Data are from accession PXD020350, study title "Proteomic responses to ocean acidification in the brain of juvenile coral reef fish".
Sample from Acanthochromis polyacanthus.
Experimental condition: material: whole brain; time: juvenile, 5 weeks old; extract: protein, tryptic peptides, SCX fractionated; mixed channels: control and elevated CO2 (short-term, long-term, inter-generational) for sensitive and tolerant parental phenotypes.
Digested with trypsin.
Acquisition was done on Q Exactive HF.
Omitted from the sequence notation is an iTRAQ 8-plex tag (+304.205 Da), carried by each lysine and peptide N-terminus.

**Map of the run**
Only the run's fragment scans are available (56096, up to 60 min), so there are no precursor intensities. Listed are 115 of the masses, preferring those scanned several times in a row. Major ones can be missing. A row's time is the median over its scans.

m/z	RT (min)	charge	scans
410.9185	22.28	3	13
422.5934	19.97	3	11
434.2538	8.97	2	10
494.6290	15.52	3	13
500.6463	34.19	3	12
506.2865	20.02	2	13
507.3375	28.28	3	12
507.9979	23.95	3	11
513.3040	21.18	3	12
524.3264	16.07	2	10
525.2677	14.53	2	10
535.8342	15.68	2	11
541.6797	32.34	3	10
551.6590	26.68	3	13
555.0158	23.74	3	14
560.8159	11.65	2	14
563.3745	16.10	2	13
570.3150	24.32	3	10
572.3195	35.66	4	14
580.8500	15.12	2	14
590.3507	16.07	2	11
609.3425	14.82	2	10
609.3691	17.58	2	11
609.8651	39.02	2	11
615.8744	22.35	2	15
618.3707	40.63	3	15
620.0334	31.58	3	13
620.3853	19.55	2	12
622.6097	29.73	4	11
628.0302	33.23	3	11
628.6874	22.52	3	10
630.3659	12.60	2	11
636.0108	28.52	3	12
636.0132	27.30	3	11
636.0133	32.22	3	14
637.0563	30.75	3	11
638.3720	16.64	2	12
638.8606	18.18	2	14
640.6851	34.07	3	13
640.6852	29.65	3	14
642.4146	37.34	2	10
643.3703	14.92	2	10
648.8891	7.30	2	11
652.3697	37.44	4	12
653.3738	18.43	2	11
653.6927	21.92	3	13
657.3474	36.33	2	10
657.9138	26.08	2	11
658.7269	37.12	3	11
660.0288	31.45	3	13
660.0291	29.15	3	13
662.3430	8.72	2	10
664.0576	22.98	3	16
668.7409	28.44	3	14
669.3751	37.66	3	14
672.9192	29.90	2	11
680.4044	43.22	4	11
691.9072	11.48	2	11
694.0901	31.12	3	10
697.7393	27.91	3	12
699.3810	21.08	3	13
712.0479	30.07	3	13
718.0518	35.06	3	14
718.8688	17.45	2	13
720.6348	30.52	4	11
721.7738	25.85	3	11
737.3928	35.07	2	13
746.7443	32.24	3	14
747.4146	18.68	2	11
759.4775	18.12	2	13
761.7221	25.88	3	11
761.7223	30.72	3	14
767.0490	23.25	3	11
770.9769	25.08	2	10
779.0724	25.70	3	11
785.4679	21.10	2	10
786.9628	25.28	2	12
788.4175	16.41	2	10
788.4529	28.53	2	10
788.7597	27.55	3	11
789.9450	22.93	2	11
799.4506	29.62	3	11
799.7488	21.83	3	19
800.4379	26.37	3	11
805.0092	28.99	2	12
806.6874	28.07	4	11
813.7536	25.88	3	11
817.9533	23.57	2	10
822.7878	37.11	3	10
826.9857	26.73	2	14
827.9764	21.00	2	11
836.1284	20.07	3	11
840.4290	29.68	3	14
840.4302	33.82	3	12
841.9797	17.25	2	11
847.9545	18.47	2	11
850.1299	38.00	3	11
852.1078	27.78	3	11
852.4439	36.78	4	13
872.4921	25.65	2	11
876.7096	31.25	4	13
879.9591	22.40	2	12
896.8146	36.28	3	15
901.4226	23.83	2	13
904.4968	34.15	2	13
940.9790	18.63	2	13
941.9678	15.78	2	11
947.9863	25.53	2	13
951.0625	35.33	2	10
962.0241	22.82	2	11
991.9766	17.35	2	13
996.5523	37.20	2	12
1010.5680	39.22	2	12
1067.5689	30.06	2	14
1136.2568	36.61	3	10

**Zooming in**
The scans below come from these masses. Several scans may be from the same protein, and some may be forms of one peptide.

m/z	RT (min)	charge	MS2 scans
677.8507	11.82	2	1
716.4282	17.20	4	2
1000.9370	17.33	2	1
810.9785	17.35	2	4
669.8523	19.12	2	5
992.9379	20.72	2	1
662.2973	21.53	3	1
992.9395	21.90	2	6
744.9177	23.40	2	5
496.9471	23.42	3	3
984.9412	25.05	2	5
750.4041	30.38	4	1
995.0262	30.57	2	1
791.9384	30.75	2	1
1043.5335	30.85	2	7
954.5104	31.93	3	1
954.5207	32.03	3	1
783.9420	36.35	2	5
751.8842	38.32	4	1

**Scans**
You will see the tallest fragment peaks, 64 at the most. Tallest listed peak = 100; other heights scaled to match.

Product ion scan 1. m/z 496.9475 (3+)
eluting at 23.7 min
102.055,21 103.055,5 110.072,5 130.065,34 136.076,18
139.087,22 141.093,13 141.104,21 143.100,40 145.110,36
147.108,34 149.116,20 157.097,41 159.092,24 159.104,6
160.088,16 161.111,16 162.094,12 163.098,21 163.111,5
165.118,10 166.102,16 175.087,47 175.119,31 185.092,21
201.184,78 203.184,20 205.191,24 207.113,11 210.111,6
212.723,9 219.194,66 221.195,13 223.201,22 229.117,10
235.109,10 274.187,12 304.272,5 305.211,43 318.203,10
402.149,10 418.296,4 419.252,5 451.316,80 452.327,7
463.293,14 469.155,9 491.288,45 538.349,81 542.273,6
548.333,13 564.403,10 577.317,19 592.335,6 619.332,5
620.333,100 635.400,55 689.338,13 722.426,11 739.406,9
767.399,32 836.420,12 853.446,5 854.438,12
Interpretation: WEFSPSK - 0.99
Source protein: H(+)-transporting two-sector ATPase (A0A3Q1EBH5)
Matched peaks: 102.055 = imm. E, 159.092 = imm. W, 305.211 = intact tag, 318.203 = y3²⁺, 451.316 = y1, 463.293 = a1, 491.288 = b1, 538.349 = y2, 592.335 = a2, 620.333 = b2, 635.400 = y3, 722.426 = y4, 739.406 = a3, 767.399 = b3, 836.420 = b4-H2O, 854.438 = b4

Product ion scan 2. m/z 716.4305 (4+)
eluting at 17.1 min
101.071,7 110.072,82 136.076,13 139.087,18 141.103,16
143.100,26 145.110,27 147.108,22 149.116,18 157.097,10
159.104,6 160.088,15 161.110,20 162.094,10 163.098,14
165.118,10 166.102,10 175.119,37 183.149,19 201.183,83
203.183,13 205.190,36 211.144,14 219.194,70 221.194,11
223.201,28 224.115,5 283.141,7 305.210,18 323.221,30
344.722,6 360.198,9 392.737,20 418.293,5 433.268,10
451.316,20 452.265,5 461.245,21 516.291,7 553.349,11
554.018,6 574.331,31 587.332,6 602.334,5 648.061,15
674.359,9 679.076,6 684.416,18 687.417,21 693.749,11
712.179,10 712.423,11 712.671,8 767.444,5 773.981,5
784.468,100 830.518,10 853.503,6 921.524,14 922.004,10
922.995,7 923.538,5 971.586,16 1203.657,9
Interpretation: QVRPVTEKLPANHPLLTGQR - 0.99
Source protein: H(+)-transporting two-sector ATPase (A0A3Q1EBH5)
Matched peaks: 101.071 = imm. Q, 110.072 = imm. H, 175.119 = y1, 283.141 = internal PAN, 305.210 = intact tag, 344.722 = b3²⁺, 360.198 = y3, 392.737 = y7²⁺, 433.268 = b1, 452.265 = y8-H2O²⁺, 461.245 = y4, 554.018 = b9³⁺, 574.331 = y5, 602.334 = y11²⁺, 648.061 = b12³⁺, 687.417 = y6, 693.749 = b13³⁺, 712.179 = prec-NH3⁴⁺, 712.423 = prec-NH3⁴⁺ M+1, 712.671 = prec-NH3⁴⁺ M+2, 767.444 = y7-NH3, 773.981 = b8²⁺, 784.468 = y7, 830.518 = b9²⁺, 921.524 = y8, 971.586 = b12²⁺, 1203.657 = y11

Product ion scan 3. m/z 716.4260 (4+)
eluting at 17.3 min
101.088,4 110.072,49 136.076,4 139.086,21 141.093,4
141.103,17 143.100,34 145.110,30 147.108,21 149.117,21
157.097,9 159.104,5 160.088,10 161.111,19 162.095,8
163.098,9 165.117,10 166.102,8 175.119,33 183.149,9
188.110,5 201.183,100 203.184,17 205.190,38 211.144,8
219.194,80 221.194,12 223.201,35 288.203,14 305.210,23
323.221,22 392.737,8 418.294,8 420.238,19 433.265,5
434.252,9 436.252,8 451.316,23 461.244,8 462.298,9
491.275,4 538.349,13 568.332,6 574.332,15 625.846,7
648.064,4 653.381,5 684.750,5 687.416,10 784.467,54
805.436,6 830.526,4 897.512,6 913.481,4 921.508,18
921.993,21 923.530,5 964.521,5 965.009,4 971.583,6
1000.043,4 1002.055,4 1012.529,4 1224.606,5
Same precursor as scan 2 and at about the same time. The peaks in common include scan 2's b12³⁺, y1, y4, y5, y6, y7, y7²⁺ and y8.
Interpretation: QVRPVTEKLPANHPLLTGQR - 0.90
Source protein: H(+)-transporting two-sector ATPase (A0A3Q1EBH5)
Matched peaks: 110.072 = imm. H, 175.119 = y1, 305.210 = intact tag, 392.737 = y7²⁺, 433.265 = b1, 461.244 = y4, 574.332 = y5, 648.064 = b12³⁺, 687.416 = y6, 784.467 = y7, 830.526 = b9²⁺, 921.508 = y8, 971.583 = b12²⁺

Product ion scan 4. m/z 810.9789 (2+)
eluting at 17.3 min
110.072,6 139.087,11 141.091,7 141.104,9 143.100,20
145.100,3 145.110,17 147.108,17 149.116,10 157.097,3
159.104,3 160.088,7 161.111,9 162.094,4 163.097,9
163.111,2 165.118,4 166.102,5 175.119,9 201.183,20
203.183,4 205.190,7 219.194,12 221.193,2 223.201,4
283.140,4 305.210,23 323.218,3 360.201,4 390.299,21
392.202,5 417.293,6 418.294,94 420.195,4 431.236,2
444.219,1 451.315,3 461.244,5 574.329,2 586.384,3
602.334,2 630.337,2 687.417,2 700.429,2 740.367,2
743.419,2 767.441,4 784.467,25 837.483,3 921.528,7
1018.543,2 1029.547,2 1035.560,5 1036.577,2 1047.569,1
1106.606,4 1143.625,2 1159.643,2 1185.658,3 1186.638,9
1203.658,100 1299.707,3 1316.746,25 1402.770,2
Relative to scan 3, the neutral mass is about 1241.73 Da lighter. The peaks in common include that scan's y1, y4, y5, y6, y7 and y8.
Interpretation: LPANHPLLTGQR - 0.99
Source protein: H(+)-transporting two-sector ATPase (A0A3Q1EBH5)
Matched peaks: 110.072 = imm. H, 175.119 = y1, 283.140 = internal PAN, 305.210 = intact tag, 360.201 = y3, 390.299 = a1, 418.294 = b1, 420.195 = internal PANH, 444.219 = y4-NH3, 461.244 = y4, 574.329 = y5, 586.384 = b3, 602.334 = y11²⁺, 630.337 = internal PANHPL, 687.417 = y6, 700.429 = b4, 767.441 = y7-NH3, 784.467 = y7, 837.483 = b5, 921.528 = y8, 1018.543 = y9-NH3, 1035.560 = y9, 1106.606 = y10, 1185.658 = y11-H2O, 1186.638 = y11-NH3, 1203.658 = y11

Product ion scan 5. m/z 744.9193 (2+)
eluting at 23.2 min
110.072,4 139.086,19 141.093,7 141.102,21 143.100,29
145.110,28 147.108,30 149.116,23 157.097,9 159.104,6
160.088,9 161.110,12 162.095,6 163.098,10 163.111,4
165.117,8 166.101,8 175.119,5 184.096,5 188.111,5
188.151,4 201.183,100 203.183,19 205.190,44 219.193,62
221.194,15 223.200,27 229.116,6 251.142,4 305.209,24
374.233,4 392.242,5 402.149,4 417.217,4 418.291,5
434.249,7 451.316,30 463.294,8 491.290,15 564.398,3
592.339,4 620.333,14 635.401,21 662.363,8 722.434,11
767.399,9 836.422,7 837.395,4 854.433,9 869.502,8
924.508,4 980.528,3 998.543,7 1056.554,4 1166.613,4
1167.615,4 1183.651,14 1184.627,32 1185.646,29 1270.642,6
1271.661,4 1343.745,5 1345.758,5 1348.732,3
The same neutral mass as scan 1, at another charge and at about the same time. Shared peaks include scan 1's b1, b2, b3, b4, y1, y3 and y4.
Interpretation: WEFSPSK - 0.99
Source protein: H(+)-transporting two-sector ATPase (A0A3Q1EBH5)
Matched peaks: 305.209 = intact tag, 451.316 = y1, 463.294 = a1, 491.290 = b1, 592.339 = a2, 620.333 = b2, 635.401 = y3, 722.434 = y4, 767.399 = b3, 836.422 = b4-H2O, 854.433 = b4, 869.502 = y5, 980.528 = y6-H2O, 998.543 = y6

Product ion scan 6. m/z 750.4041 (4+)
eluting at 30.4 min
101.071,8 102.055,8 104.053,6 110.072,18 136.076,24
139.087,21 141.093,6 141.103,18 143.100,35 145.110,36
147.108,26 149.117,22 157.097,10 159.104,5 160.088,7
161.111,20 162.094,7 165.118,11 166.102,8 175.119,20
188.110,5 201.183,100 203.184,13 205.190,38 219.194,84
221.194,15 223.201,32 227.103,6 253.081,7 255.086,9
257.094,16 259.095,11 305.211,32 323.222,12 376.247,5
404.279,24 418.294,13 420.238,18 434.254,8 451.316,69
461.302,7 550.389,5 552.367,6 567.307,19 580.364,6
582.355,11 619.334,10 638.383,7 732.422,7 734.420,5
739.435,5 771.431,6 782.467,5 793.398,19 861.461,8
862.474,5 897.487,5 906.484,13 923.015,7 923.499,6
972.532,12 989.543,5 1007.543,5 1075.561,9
Interpretation: DFPELTM[Oxidation]EVDGKTESIMK - 0.99
Source protein: H(+)-transporting two-sector ATPase (A0A3Q1EBH5)
Matched peaks: 102.055 = imm. E, 104.053 = imm. M, 305.211 = intact tag, 420.238 = b1, 451.316 = y1, 567.307 = b2, 582.355 = y2, 782.467 = y4, 793.398 = b4, 906.484 = b5, 923.015 = y11²⁺, 1007.543 = b6

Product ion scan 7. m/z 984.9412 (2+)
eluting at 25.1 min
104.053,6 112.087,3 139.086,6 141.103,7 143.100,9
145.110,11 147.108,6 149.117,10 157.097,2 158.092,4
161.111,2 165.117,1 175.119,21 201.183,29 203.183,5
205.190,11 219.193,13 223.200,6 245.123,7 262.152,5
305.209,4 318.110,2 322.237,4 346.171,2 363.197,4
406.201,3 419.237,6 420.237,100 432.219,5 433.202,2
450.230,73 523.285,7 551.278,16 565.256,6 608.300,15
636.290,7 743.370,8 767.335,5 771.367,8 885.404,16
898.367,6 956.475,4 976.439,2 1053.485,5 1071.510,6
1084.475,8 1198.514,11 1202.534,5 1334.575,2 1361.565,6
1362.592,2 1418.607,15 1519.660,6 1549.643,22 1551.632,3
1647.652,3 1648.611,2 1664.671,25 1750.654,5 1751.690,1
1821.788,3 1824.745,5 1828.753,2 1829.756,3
Interpretation: DMGYNVSMMADSTSR - 0.99
Source protein: H(+)-transporting two-sector ATPase (A0A3Q1EBH5)
Matched peaks: 104.053 = imm. M, 112.087 = imm. R-NH3, 158.092 = y1-NH3, 175.119 = y1, 245.123 = y2-NH3, 262.152 = y2, 318.110 = internal MAD, 346.171 = y3-NH3, 363.197 = y3, 420.237 = b1, 432.219 = y4-H2O, 433.202 = y4-NH3, 450.230 = y4, 523.285 = a2, 551.278 = b2, 565.256 = y5, 608.300 = b3, 636.290 = y6, 743.370 = a4, 767.335 = y7, 771.367 = b4, 885.404 = b5, 898.367 = y8, 976.439 = prec-NH3²⁺, 1053.485 = b7-H2O, 1071.510 = b7, 1084.475 = y10, 1198.514 = y11, 1202.534 = b8, 1361.565 = y12, 1418.607 = y13, 1519.660 = b11, 1549.643 = y14

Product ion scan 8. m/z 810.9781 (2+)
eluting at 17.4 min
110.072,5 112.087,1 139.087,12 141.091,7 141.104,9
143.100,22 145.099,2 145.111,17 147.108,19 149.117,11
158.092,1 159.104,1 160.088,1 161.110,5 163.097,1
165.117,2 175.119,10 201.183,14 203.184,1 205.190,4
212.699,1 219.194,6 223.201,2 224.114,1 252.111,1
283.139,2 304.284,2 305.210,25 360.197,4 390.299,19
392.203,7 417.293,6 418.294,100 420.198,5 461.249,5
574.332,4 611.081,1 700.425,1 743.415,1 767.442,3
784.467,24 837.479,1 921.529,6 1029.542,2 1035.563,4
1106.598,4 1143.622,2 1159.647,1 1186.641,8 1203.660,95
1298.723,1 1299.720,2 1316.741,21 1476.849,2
Same precursor as scan 4 and at about the same time. The peaks in common include that scan's y3, y4, y5, y7, y8, y9, y10 and y11.
Interpretation: LPANHPLLTGQR - 0.99
Source protein: H(+)-transporting two-sector ATPase (A0A3Q1EBH5)
Matched peaks: 110.072 = imm. H, 112.087 = imm. R-NH3, 158.092 = y1-NH3, 175.119 = y1, 224.114 = internal NH-CO, 252.111 = internal NH, 283.139 = internal PAN, 305.210 = intact tag, 360.197 = y3, 390.299 = a1, 418.294 = b1, 420.198 = internal PANH, 461.249 = y4, 574.332 = y5, 700.425 = b4, 767.442 = y7-NH3, 784.467 = y7, 837.479 = b5, 921.529 = y8, 1035.563 = y9, 1106.598 = y10, 1186.641 = y11-NH3, 1203.660 = y11

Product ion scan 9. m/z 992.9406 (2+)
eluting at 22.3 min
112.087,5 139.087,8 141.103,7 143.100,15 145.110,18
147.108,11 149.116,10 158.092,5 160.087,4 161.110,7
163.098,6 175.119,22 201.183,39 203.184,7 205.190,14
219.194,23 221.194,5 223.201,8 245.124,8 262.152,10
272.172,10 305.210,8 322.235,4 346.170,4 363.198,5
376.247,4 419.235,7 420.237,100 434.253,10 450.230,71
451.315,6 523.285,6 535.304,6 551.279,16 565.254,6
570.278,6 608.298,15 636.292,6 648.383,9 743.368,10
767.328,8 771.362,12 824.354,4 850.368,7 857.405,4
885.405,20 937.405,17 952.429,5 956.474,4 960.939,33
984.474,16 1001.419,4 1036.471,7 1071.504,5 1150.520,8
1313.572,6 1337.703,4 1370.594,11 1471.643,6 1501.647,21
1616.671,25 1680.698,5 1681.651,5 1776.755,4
Against scan 7, this peptide measures about 16.00 Da heavier. Shared peaks include scan 7's b7, y1, y2, y3, y4, y5, y6 and y7.
Interpretation: DMGYNVSM[Oxidation]MADSTSR - 0.95; or DMGYNVSMM[Oxidation]ADSTSR - 0.05
The peaks do not settle the modification site.
Source protein: H(+)-transporting two-sector ATPase (A0A3Q1EBH5)
Matched peaks (best match): 112.087 = imm. R-NH3, 158.092 = y1-NH3, 175.119 = y1, 245.124 = y2-NH3, 262.152 = y2, 305.210 = intact tag, 346.170 = y3-NH3, 363.198 = y3, 420.237 = b1, 450.230 = y4, 523.285 = a2, 551.279 = b2, 565.254 = y5, 608.298 = b3, 636.292 = y6, 743.368 = a4, 767.328 = y7, 771.362 = b4, 850.368 = y8-CH4SO, 857.405 = a5, 885.405 = b5, 937.405 = y9-CH4SO, 956.474 = a6, 960.939 = prec-CH4SO²⁺, 984.474 = b6, 1036.471 = y10-CH4SO, 1071.504 = b7, 1150.520 = y11-CH4SO, 1313.572 = y12-CH4SO, 1370.594 = y13-CH4SO, 1471.643 = b11-CH4SO

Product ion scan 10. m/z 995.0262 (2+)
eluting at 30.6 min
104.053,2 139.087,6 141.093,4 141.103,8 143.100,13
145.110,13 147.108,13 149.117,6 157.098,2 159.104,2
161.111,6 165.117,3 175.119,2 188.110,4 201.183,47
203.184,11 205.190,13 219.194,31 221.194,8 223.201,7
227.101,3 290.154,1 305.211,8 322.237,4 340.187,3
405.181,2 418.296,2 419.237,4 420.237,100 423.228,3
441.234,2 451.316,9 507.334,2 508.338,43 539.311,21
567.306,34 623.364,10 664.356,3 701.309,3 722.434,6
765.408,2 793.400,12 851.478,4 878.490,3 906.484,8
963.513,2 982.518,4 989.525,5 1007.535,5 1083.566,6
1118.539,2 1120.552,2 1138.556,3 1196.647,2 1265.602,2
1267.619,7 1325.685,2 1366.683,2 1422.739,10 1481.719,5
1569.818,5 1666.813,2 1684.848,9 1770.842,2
Compared with scan 6, the neutral mass is about 1009.55 Da lighter. Recurring here: scan 6's b1, b2, b4, b5, b6 and y1.
Interpretation: DFPELTMEVDGK - 0.99
Source protein: H(+)-transporting two-sector ATPase (A0A3Q1EBH5)
Matched peaks: 104.053 = imm. M, 227.101 = internal PE, 305.211 = intact tag, 340.187 = internal PEL, 420.237 = b1, 441.234 = internal PELT, 451.316 = y1, 508.338 = y2, 539.311 = a2, 567.306 = b2, 623.364 = y3, 664.356 = b3, 722.434 = y4, 765.408 = a4, 793.400 = b4, 851.478 = y5, 878.490 = a5, 906.484 = b5, 982.518 = y6, 989.525 = b6-H2O, 1007.535 = b6, 1083.566 = y7, 1120.552 = b7-H2O, 1138.556 = b7, 1196.647 = y8, 1267.619 = b8, 1325.685 = y9, 1366.683 = b9, 1422.739 = y10, 1481.719 = b10, 1569.818 = y11

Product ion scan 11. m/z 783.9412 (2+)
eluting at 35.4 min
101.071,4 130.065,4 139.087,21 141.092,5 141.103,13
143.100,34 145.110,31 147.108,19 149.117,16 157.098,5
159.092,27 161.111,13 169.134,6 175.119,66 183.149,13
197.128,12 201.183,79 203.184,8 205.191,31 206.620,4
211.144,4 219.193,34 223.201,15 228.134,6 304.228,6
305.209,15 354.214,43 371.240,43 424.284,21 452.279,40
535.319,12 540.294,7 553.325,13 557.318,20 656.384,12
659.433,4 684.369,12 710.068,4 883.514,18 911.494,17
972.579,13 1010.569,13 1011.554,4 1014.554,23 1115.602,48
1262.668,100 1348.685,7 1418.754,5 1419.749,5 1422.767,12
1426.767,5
Interpretation: FTMVQVWPVR - 0.99
Source protein: H(+)-transporting two-sector ATPase (A0A3Q1EBH5)
Matched peaks: 101.071 = imm. Q, 159.092 = imm. W, 169.134 = internal PV-CO, 175.119 = y1, 197.128 = internal PV, 228.134 = internal VQ, 354.214 = y3-NH3, 371.240 = y3, 424.284 = a1, 452.279 = b1, 535.319 = b2-H2O, 540.294 = y4-NH3, 553.325 = b2, 557.318 = y4, 656.384 = y5, 684.369 = b3, 883.514 = y7, 911.494 = b5, 1010.569 = b6, 1014.554 = y8, 1115.602 = y9

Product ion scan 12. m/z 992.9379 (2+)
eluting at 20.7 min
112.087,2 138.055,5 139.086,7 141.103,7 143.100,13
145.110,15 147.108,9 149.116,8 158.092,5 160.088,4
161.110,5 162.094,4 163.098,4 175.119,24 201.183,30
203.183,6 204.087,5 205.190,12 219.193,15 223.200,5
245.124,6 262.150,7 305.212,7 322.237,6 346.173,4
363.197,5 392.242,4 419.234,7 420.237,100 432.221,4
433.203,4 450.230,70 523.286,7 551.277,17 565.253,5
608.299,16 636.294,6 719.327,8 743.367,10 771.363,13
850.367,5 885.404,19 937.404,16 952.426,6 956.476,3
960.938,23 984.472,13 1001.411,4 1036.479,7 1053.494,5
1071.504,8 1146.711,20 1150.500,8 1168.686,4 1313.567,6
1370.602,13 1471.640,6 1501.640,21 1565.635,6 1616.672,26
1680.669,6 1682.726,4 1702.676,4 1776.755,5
The same precursor as scan 9, but 2 min earlier. A modification may sit on another residue here, which would move the fragments between the two sites. Recurring here: that scan's b6, b7, y1, y2, y3, y4, y5 and y6.
Interpretation: DMGYNVSMM[Oxidation]ADSTSR - 0.50; or DMGYNVSM[Oxidation]MADSTSR - 0.50
The peaks do not settle the modification site.
Source protein: H(+)-transporting two-sector ATPase (A0A3Q1EBH5)
Matched peaks (best match): 112.087 = imm. R-NH3, 158.092 = y1-NH3, 175.119 = y1, 245.124 = y2-NH3, 262.150 = y2, 305.212 = intact tag, 346.173 = y3-NH3, 363.197 = y3, 392.242 = a1, 420.237 = b1, 432.221 = y4-H2O, 433.203 = y4-NH3, 450.230 = y4, 523.286 = a2, 551.277 = b2, 565.253 = y5, 608.299 = b3, 636.294 = y6, 719.327 = y7-CH4SO, 743.367 = a4, 771.363 = b4, 850.367 = y8-CH4SO, 885.404 = b5, 937.404 = y9-CH4SO, 956.476 = a6, 960.938 = prec-CH4SO²⁺, 984.472 = b6, 1053.494 = b7-H2O, 1071.504 = b7, 1313.567 = y12-CH4SO, 1370.602 = y13-CH4SO, 1471.640 = b11-CH4SO, 1501.640 = y14-CH4SO, 1565.635 = y14

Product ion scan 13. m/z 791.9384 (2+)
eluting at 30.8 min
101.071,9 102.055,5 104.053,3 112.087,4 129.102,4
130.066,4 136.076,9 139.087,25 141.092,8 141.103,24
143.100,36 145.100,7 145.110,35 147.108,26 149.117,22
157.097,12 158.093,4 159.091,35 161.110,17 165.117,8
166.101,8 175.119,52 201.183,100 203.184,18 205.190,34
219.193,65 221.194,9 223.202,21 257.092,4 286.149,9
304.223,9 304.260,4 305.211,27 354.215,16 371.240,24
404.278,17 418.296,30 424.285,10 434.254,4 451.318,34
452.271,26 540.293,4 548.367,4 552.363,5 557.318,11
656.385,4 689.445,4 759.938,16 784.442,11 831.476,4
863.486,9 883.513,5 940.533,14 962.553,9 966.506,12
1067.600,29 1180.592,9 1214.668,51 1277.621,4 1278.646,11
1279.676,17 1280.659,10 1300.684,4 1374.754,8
Relative to scan 11, the neutral mass is about 15.99 Da heavier. The peaks in common include scan 11's y1, y3, y4, y5 and y7.
Interpretation: FTM[Oxidation]VQVWPVR - 0.99
Source protein: H(+)-transporting two-sector ATPase (A0A3Q1EBH5)
Matched peaks: 101.071 = imm. Q, 104.053 = imm. M, 112.087 = imm. R-NH3, 158.093 = y1-NH3, 159.091 = imm. W, 175.119 = y1, 305.211 = intact tag, 354.215 = y3-NH3, 371.240 = y3, 424.285 = a1, 540.293 = y4-NH3, 557.318 = y4, 656.385 = y5, 759.938 = prec-CH4SO²⁺, 784.442 = y6, 863.486 = b5-CH4SO, 883.513 = y7, 962.553 = b6-CH4SO, 1067.600 = y9-CH4SO

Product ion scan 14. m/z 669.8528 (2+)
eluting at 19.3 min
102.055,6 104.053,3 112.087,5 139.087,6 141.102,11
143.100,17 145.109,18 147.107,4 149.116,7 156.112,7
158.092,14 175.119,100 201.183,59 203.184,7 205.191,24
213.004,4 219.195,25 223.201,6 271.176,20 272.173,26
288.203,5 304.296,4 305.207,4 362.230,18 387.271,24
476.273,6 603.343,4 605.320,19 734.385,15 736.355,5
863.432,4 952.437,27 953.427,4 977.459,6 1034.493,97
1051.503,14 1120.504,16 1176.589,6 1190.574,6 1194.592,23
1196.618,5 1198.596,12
Interpretation: GNEMSEVLR - 0.99
Source protein: H(+)-transporting two-sector ATPase (A0A3Q1EBH5)
Matched peaks: 102.055 = imm. E, 104.053 = imm. M, 112.087 = imm. R-NH3, 158.092 = y1-NH3, 175.119 = y1, 271.176 = y2-NH3, 288.203 = y2, 362.230 = b1, 387.271 = y3, 476.273 = b2, 603.343 = y5, 605.320 = b3, 734.385 = y6, 736.355 = b4, 863.432 = y7, 952.437 = b6, 977.459 = y8, 1034.493 = b7-NH3, 1051.503 = b7

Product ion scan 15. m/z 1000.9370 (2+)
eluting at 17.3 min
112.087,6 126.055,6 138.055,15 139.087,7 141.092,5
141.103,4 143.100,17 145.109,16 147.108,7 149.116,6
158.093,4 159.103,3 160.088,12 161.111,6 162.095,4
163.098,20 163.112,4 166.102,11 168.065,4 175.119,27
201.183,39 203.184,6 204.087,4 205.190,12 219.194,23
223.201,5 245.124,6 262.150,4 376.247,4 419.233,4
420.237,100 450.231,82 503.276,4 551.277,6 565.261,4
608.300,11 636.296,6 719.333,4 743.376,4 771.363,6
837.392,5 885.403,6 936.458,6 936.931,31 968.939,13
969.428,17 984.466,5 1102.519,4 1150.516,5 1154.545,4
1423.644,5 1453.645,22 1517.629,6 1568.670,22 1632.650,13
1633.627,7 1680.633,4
Compared with scan 9, this peptide measures about 15.99 Da heavier. Shared peaks include that scan's b4, b5, b6, y1, y2, y4, y5 and y6.
Interpretation: DMGYNVSM[Oxidation]M[Oxidation]ADSTSR - 0.99
Source protein: H(+)-transporting two-sector ATPase (A0A3Q1EBH5)
Matched peaks: 112.087 = imm. R-NH3, 158.093 = y1-NH3, 175.119 = y1, 245.124 = y2-NH3, 262.150 = y2, 420.237 = b1, 450.231 = y4, 551.277 = b2, 565.261 = y5, 608.300 = b3, 636.296 = y6, 719.333 = y7-CH4SO, 771.363 = b4, 885.403 = b5, 968.939 = prec-CH4SO²⁺, 984.466 = b6, 1154.545 = b8-CH4SO, 1517.629 = y14-CH4SO

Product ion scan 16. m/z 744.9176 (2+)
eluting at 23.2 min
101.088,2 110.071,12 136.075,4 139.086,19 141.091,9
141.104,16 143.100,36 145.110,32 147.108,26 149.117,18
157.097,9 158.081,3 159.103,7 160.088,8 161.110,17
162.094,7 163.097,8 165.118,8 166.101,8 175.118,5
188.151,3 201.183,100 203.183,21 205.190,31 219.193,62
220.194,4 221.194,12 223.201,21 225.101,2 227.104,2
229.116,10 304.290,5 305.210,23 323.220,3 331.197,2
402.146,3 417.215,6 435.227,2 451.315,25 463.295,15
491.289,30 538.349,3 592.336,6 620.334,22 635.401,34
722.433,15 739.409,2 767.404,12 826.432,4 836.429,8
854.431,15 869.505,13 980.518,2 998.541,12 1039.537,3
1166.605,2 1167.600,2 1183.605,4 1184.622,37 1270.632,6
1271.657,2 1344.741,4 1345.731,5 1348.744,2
Same neutral mass as scan 1, in a different charge state and at about the same time. The peaks in common include that scan's b1, b2, b3, b4, y1, y2, y3 and y4.
Interpretation: WEFSPSK - 0.99
Source protein: H(+)-transporting two-sector ATPase (A0A3Q1EBH5)
Matched peaks: 305.210 = intact tag, 451.315 = y1, 463.295 = a1, 491.289 = b1, 538.349 = y2, 592.336 = a2, 620.334 = b2, 635.401 = y3, 722.433 = y4, 739.409 = a3, 767.404 = b3, 826.432 = a4, 836.429 = b4-H2O, 854.431 = b4, 869.505 = y5, 998.541 = y6

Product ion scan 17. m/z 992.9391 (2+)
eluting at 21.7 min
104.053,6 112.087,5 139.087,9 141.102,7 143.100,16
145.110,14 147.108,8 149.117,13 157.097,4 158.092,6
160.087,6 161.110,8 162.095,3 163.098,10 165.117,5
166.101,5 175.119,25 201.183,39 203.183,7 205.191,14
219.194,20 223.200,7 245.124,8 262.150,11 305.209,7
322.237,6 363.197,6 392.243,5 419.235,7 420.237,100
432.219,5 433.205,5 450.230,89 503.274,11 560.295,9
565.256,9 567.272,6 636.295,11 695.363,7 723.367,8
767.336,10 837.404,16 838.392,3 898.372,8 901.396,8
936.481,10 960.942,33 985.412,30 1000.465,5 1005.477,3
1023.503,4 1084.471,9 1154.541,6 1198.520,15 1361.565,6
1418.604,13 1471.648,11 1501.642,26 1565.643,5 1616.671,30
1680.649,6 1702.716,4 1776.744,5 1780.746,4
Same precursor as scan 9. A modification may sit on another residue here, which would move the fragments between the two sites. Shared peaks include that scan's b1, y1, y2, y3, y4, y5, y6 and y7.
Interpretation: DM[Oxidation]GYNVSMMADSTSR - 0.99
Source protein: H(+)-transporting two-sector ATPase (A0A3Q1EBH5)
Matched peaks: 104.053 = imm. M, 112.087 = imm. R-NH3, 158.092 = y1-NH3, 175.119 = y1, 245.124 = y2-NH3, 262.150 = y2, 363.197 = y3, 392.243 = a1, 420.237 = b1, 432.219 = y4-H2O, 433.205 = y4-NH3, 450.230 = y4, 503.274 = b2-CH4SO, 560.295 = b3-CH4SO, 565.256 = y5, 567.272 = b2, 636.295 = y6, 767.336 = y7, 837.404 = b5-CH4SO, 898.372 = y8, 901.396 = b5, 960.942 = prec-CH4SO²⁺, 985.412 = y9, 1000.465 = b6, 1023.503 = b7-CH4SO, 1084.471 = y10, 1154.541 = b8-CH4SO, 1198.520 = y11, 1361.565 = y12, 1418.604 = y13, 1471.648 = b11-CH4SO, 1501.642 = y14-CH4SO, 1565.643 = y14

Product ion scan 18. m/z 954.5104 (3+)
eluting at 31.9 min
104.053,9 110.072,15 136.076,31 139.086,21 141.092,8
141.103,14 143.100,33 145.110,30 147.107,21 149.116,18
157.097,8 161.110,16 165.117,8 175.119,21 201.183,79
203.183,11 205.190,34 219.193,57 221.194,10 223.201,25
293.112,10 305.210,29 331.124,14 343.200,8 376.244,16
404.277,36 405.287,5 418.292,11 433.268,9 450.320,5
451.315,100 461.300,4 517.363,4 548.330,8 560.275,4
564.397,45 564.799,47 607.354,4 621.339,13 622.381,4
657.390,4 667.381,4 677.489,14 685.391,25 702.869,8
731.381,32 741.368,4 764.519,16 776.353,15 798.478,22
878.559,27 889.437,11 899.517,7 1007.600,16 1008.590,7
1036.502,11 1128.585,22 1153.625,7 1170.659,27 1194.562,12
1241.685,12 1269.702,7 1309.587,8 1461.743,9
Interpretation: VGSHITGGDIYGMVYENSLIK - 0.99
Source protein: H(+)-transporting two-sector ATPase (A0A3Q1EBH5)
Matched peaks: 104.053 = imm. M, 110.072 = imm. H, 136.076 = imm. Y, 293.112 = internal YE, 305.210 = intact tag, 331.124 = internal ENS, 343.200 = b4²⁺, 404.277 = b1, 451.315 = y1, 461.300 = b2, 548.330 = b3, 564.397 = y2, 564.799 = b9²⁺, 621.339 = b10²⁺, 657.390 = a4, 667.381 = b4-H2O, 677.489 = y3, 685.391 = b4, 702.869 = b11²⁺, 731.381 = b12²⁺, 764.519 = y4, 798.478 = b5, 878.559 = y5, 899.517 = b6, 1007.600 = y6, 1128.585 = b9, 1153.625 = y7-NH3, 1170.659 = y7, 1241.685 = b10, 1461.743 = b12

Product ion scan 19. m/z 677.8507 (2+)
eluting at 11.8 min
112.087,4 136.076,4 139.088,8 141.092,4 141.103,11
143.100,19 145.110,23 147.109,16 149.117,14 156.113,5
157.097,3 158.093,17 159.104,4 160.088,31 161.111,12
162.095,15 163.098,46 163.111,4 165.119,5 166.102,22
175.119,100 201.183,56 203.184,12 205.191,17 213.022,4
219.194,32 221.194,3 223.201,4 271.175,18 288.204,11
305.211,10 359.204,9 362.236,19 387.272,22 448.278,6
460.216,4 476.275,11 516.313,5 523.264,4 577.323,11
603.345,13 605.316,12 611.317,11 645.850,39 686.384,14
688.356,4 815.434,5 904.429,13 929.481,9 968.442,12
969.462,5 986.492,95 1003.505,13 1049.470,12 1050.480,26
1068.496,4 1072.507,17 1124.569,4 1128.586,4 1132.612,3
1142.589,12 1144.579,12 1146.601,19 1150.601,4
Compared with scan 14, the neutral mass is about 16.00 Da heavier. The peaks in common include that scan's b1, b2, b3, y1, y2, y3 and y5. Shifted by that mass: scan 14's b6 to 968.442.
Interpretation: GNEM[Oxidation]SEVLR - 0.99
Source protein: H(+)-transporting two-sector ATPase (A0A3Q1EBH5)
Matched peaks: 112.087 = imm. R-NH3, 158.093 = y1-NH3, 175.119 = y1, 271.175 = y2-NH3, 288.204 = y2, 305.211 = intact tag, 362.236 = b1, 387.272 = y3, 448.278 = a2, 476.275 = b2, 516.313 = y4, 577.323 = a3, 603.345 = y5, 605.316 = b3, 645.850 = prec-CH4SO²⁺, 686.384 = y6-CH4SO, 688.356 = b4-CH4SO, 904.429 = b6-CH4SO, 968.442 = b6, 1003.505 = b7-CH4SO, 1049.470 = b7-H2O, 1050.480 = b7-NH3

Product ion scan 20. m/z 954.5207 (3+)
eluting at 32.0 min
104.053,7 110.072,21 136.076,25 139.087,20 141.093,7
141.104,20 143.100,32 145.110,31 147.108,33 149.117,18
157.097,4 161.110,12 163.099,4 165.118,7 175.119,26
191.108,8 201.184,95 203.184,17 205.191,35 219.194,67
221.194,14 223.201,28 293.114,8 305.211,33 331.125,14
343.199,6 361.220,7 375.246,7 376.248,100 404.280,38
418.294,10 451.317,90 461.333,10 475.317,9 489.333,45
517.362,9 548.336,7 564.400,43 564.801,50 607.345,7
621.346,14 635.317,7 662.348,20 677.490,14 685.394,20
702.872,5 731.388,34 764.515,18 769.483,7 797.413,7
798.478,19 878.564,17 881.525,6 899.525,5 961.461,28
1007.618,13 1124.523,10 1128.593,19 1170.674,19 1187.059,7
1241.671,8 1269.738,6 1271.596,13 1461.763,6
The same precursor as scan 18 and at about the same time. The peaks in common include that scan's b12²⁺, y1, y2, y3, y4, y5, y6 and y7.
Interpretation: VGSHITGGDIYGMVYENSLIK - 0.90
Source protein: H(+)-transporting two-sector ATPase (A0A3Q1EBH5)
Matched peaks: 104.053 = imm. M, 110.072 = imm. H, 136.076 = imm. Y, 305.211 = intact tag, 331.125 = internal ENS, 343.199 = b4²⁺, 404.280 = b1, 451.317 = y1, 548.336 = b3, 564.400 = y2, 564.801 = b9²⁺, 621.346 = b10²⁺, 677.490 = y3, 685.394 = b4, 702.872 = b11²⁺, 731.388 = b12²⁺, 764.515 = y4, 798.478 = b5, 878.564 = y5, 881.525 = b6-H2O, 899.525 = b6, 1007.618 = y6, 1128.593 = b9, 1170.674 = y7, 1241.671 = b10, 1269.738 = y8, 1461.763 = b12

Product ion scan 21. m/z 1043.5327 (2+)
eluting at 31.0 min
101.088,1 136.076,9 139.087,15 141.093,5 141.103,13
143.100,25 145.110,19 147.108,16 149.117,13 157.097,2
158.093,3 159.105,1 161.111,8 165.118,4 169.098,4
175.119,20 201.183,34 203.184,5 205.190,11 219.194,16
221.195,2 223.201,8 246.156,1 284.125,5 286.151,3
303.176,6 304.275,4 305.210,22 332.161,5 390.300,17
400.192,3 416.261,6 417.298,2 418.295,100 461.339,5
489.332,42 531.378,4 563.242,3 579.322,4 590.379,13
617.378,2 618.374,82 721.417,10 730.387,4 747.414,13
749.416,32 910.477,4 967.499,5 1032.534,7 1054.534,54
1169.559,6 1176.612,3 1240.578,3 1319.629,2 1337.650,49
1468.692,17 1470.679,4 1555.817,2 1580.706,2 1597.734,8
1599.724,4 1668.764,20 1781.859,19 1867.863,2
Interpretation: LAEMPADSGYPAYLGAR - 0.99
Source protein: H(+)-transporting two-sector ATPase (A0A3Q1EBH5)
Matched peaks: 136.076 = imm. Y, 141.103 = internal PA-CO, 158.093 = y1-NH3, 169.098 = internal PA, 175.119 = y1, 246.156 = y2, 284.125 = internal PAD, 286.151 = y3-NH3, 303.176 = y3, 305.210 = intact tag, 332.161 = internal YPA, 390.300 = a1, 416.261 = y4, 418.295 = b1, 461.339 = a2, 489.332 = b2, 579.322 = y5, 590.379 = a3, 618.374 = b3, 721.417 = a4, 730.387 = y7-NH3, 747.414 = y7, 749.416 = b4, 910.477 = y8, 967.499 = y9, 1032.534 = b7, 1054.534 = y10, 1169.559 = y11, 1240.578 = y12, 1319.629 = y13-H2O, 1337.650 = y13, 1468.692 = y14, 1580.706 = y15-NH3, 1597.734 = y15, 1668.764 = y16

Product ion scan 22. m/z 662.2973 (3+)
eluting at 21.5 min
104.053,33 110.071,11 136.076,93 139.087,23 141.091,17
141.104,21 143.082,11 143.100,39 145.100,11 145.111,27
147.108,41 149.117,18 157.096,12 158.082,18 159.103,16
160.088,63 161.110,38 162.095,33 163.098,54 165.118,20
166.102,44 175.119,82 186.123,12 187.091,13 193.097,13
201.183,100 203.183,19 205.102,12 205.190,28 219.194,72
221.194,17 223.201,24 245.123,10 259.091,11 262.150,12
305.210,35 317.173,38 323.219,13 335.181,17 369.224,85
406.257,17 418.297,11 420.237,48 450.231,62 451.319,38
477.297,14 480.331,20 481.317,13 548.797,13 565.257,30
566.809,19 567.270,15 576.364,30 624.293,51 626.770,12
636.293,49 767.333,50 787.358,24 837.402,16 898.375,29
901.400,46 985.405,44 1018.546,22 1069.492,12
The same neutral mass as scan 9, in a different charge state. A modification may sit on another residue here, which would move the fragments between the two sites. The peaks in common include that scan's b1, y1, y2, y4, y5, y6 and y7.
Interpretation: DM[Oxidation]GYNVSMMADSTSR - 0.99
Source protein: H(+)-transporting two-sector ATPase (A0A3Q1EBH5)
Matched peaks: 104.053 = imm. M, 136.076 = imm. Y, 175.119 = y1, 245.123 = y2-NH3, 262.150 = y2, 305.210 = intact tag, 420.237 = b1, 450.231 = y4, 565.257 = y5, 567.270 = b2, 624.293 = b3, 636.293 = y6, 767.333 = y7, 787.358 = b4, 837.402 = b5-CH4SO, 898.375 = y8, 901.400 = b5, 985.405 = y9, 1069.492 = b7-H2O

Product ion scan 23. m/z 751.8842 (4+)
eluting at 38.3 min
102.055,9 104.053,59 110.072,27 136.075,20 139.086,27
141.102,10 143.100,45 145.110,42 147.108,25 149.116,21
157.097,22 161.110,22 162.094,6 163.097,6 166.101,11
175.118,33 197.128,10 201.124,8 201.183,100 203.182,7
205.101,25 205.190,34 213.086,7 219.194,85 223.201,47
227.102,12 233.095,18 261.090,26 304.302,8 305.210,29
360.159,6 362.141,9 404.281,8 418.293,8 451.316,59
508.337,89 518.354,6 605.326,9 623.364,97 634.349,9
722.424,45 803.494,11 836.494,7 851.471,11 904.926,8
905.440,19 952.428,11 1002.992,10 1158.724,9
Against scan 10, this peptide measures about 1015.47 Da heavier. Shared peaks include that scan's y1, y2, y3, y4 and y5.
Interpretation: GNEMSEVLRDFPELTMEVDGK - 0.90
Source protein: H(+)-transporting two-sector ATPase (A0A3Q1EBH5)
Matched peaks: 102.055 = imm. E, 104.053 = imm. M, 305.210 = intact tag, 360.159 = internal MEV, 451.316 = y1, 508.337 = y2, 623.364 = y3, 722.424 = y4, 851.471 = y5, 952.428 = b6, 1002.992 = b15-H2O²⁺

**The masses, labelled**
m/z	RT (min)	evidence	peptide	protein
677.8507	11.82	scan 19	GNEM[Oxidation]SEVLR	H(+)-transporting two-sector ATPase (A0A3Q1EBH5)
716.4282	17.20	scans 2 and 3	QVRPVTEKLPANHPLLTGQR	H(+)-transporting two-sector ATPase (A0A3Q1EBH5)
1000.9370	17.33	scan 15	DMGYNVSM[Oxidation]M[Oxidation]ADSTSR	H(+)-transporting two-sector ATPase (A0A3Q1EBH5)
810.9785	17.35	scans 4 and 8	LPANHPLLTGQR	H(+)-transporting two-sector ATPase (A0A3Q1EBH5)
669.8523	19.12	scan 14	GNEMSEVLR	H(+)-transporting two-sector ATPase (A0A3Q1EBH5)
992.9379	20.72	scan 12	DMGYNVSMM[Oxidation]ADSTSR (site uncertain)	H(+)-transporting two-sector ATPase (A0A3Q1EBH5)
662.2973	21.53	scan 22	DM[Oxidation]GYNVSMMADSTSR	H(+)-transporting two-sector ATPase (A0A3Q1EBH5)
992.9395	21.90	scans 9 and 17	DM[Oxidation]GYNVSMMADSTSR	H(+)-transporting two-sector ATPase (A0A3Q1EBH5)
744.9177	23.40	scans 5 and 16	WEFSPSK	H(+)-transporting two-sector ATPase (A0A3Q1EBH5)
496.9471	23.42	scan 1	WEFSPSK	H(+)-transporting two-sector ATPase (A0A3Q1EBH5)
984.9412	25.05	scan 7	DMGYNVSMMADSTSR	H(+)-transporting two-sector ATPase (A0A3Q1EBH5)
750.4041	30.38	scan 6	DFPELTM[Oxidation]EVDGKTESIMK	H(+)-transporting two-sector ATPase (A0A3Q1EBH5)
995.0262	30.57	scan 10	DFPELTMEVDGK	H(+)-transporting two-sector ATPase (A0A3Q1EBH5)
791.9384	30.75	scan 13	FTM[Oxidation]VQVWPVR	H(+)-transporting two-sector ATPase (A0A3Q1EBH5)
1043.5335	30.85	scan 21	LAEMPADSGYPAYLGAR	H(+)-transporting two-sector ATPase (A0A3Q1EBH5)
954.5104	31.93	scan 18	VGSHITGGDIYGMVYENSLIK	H(+)-transporting two-sector ATPase (A0A3Q1EBH5)
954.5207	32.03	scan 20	VGSHITGGDIYGMVYENSLIK	H(+)-transporting two-sector ATPase (A0A3Q1EBH5)
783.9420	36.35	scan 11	FTMVQVWPVR	H(+)-transporting two-sector ATPase (A0A3Q1EBH5)
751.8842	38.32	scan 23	GNEMSEVLRDFPELTMEVDGK	H(+)-transporting two-sector ATPase (A0A3Q1EBH5)

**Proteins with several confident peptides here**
- Scans 1, 2, 3, 4, 5, 6, 7, 8, 9, 10, 11, 12, 13, 14, 15, 16, 17, 18, 19, 20, 21, 22 and 23: 11 peptides of H(+)-transporting two-sector ATPase (A0A3Q1EBH5). These scans cover residues 133-139, 143-163, 203-232, 281-307, 339-353 and 365-381 of its 617 residues.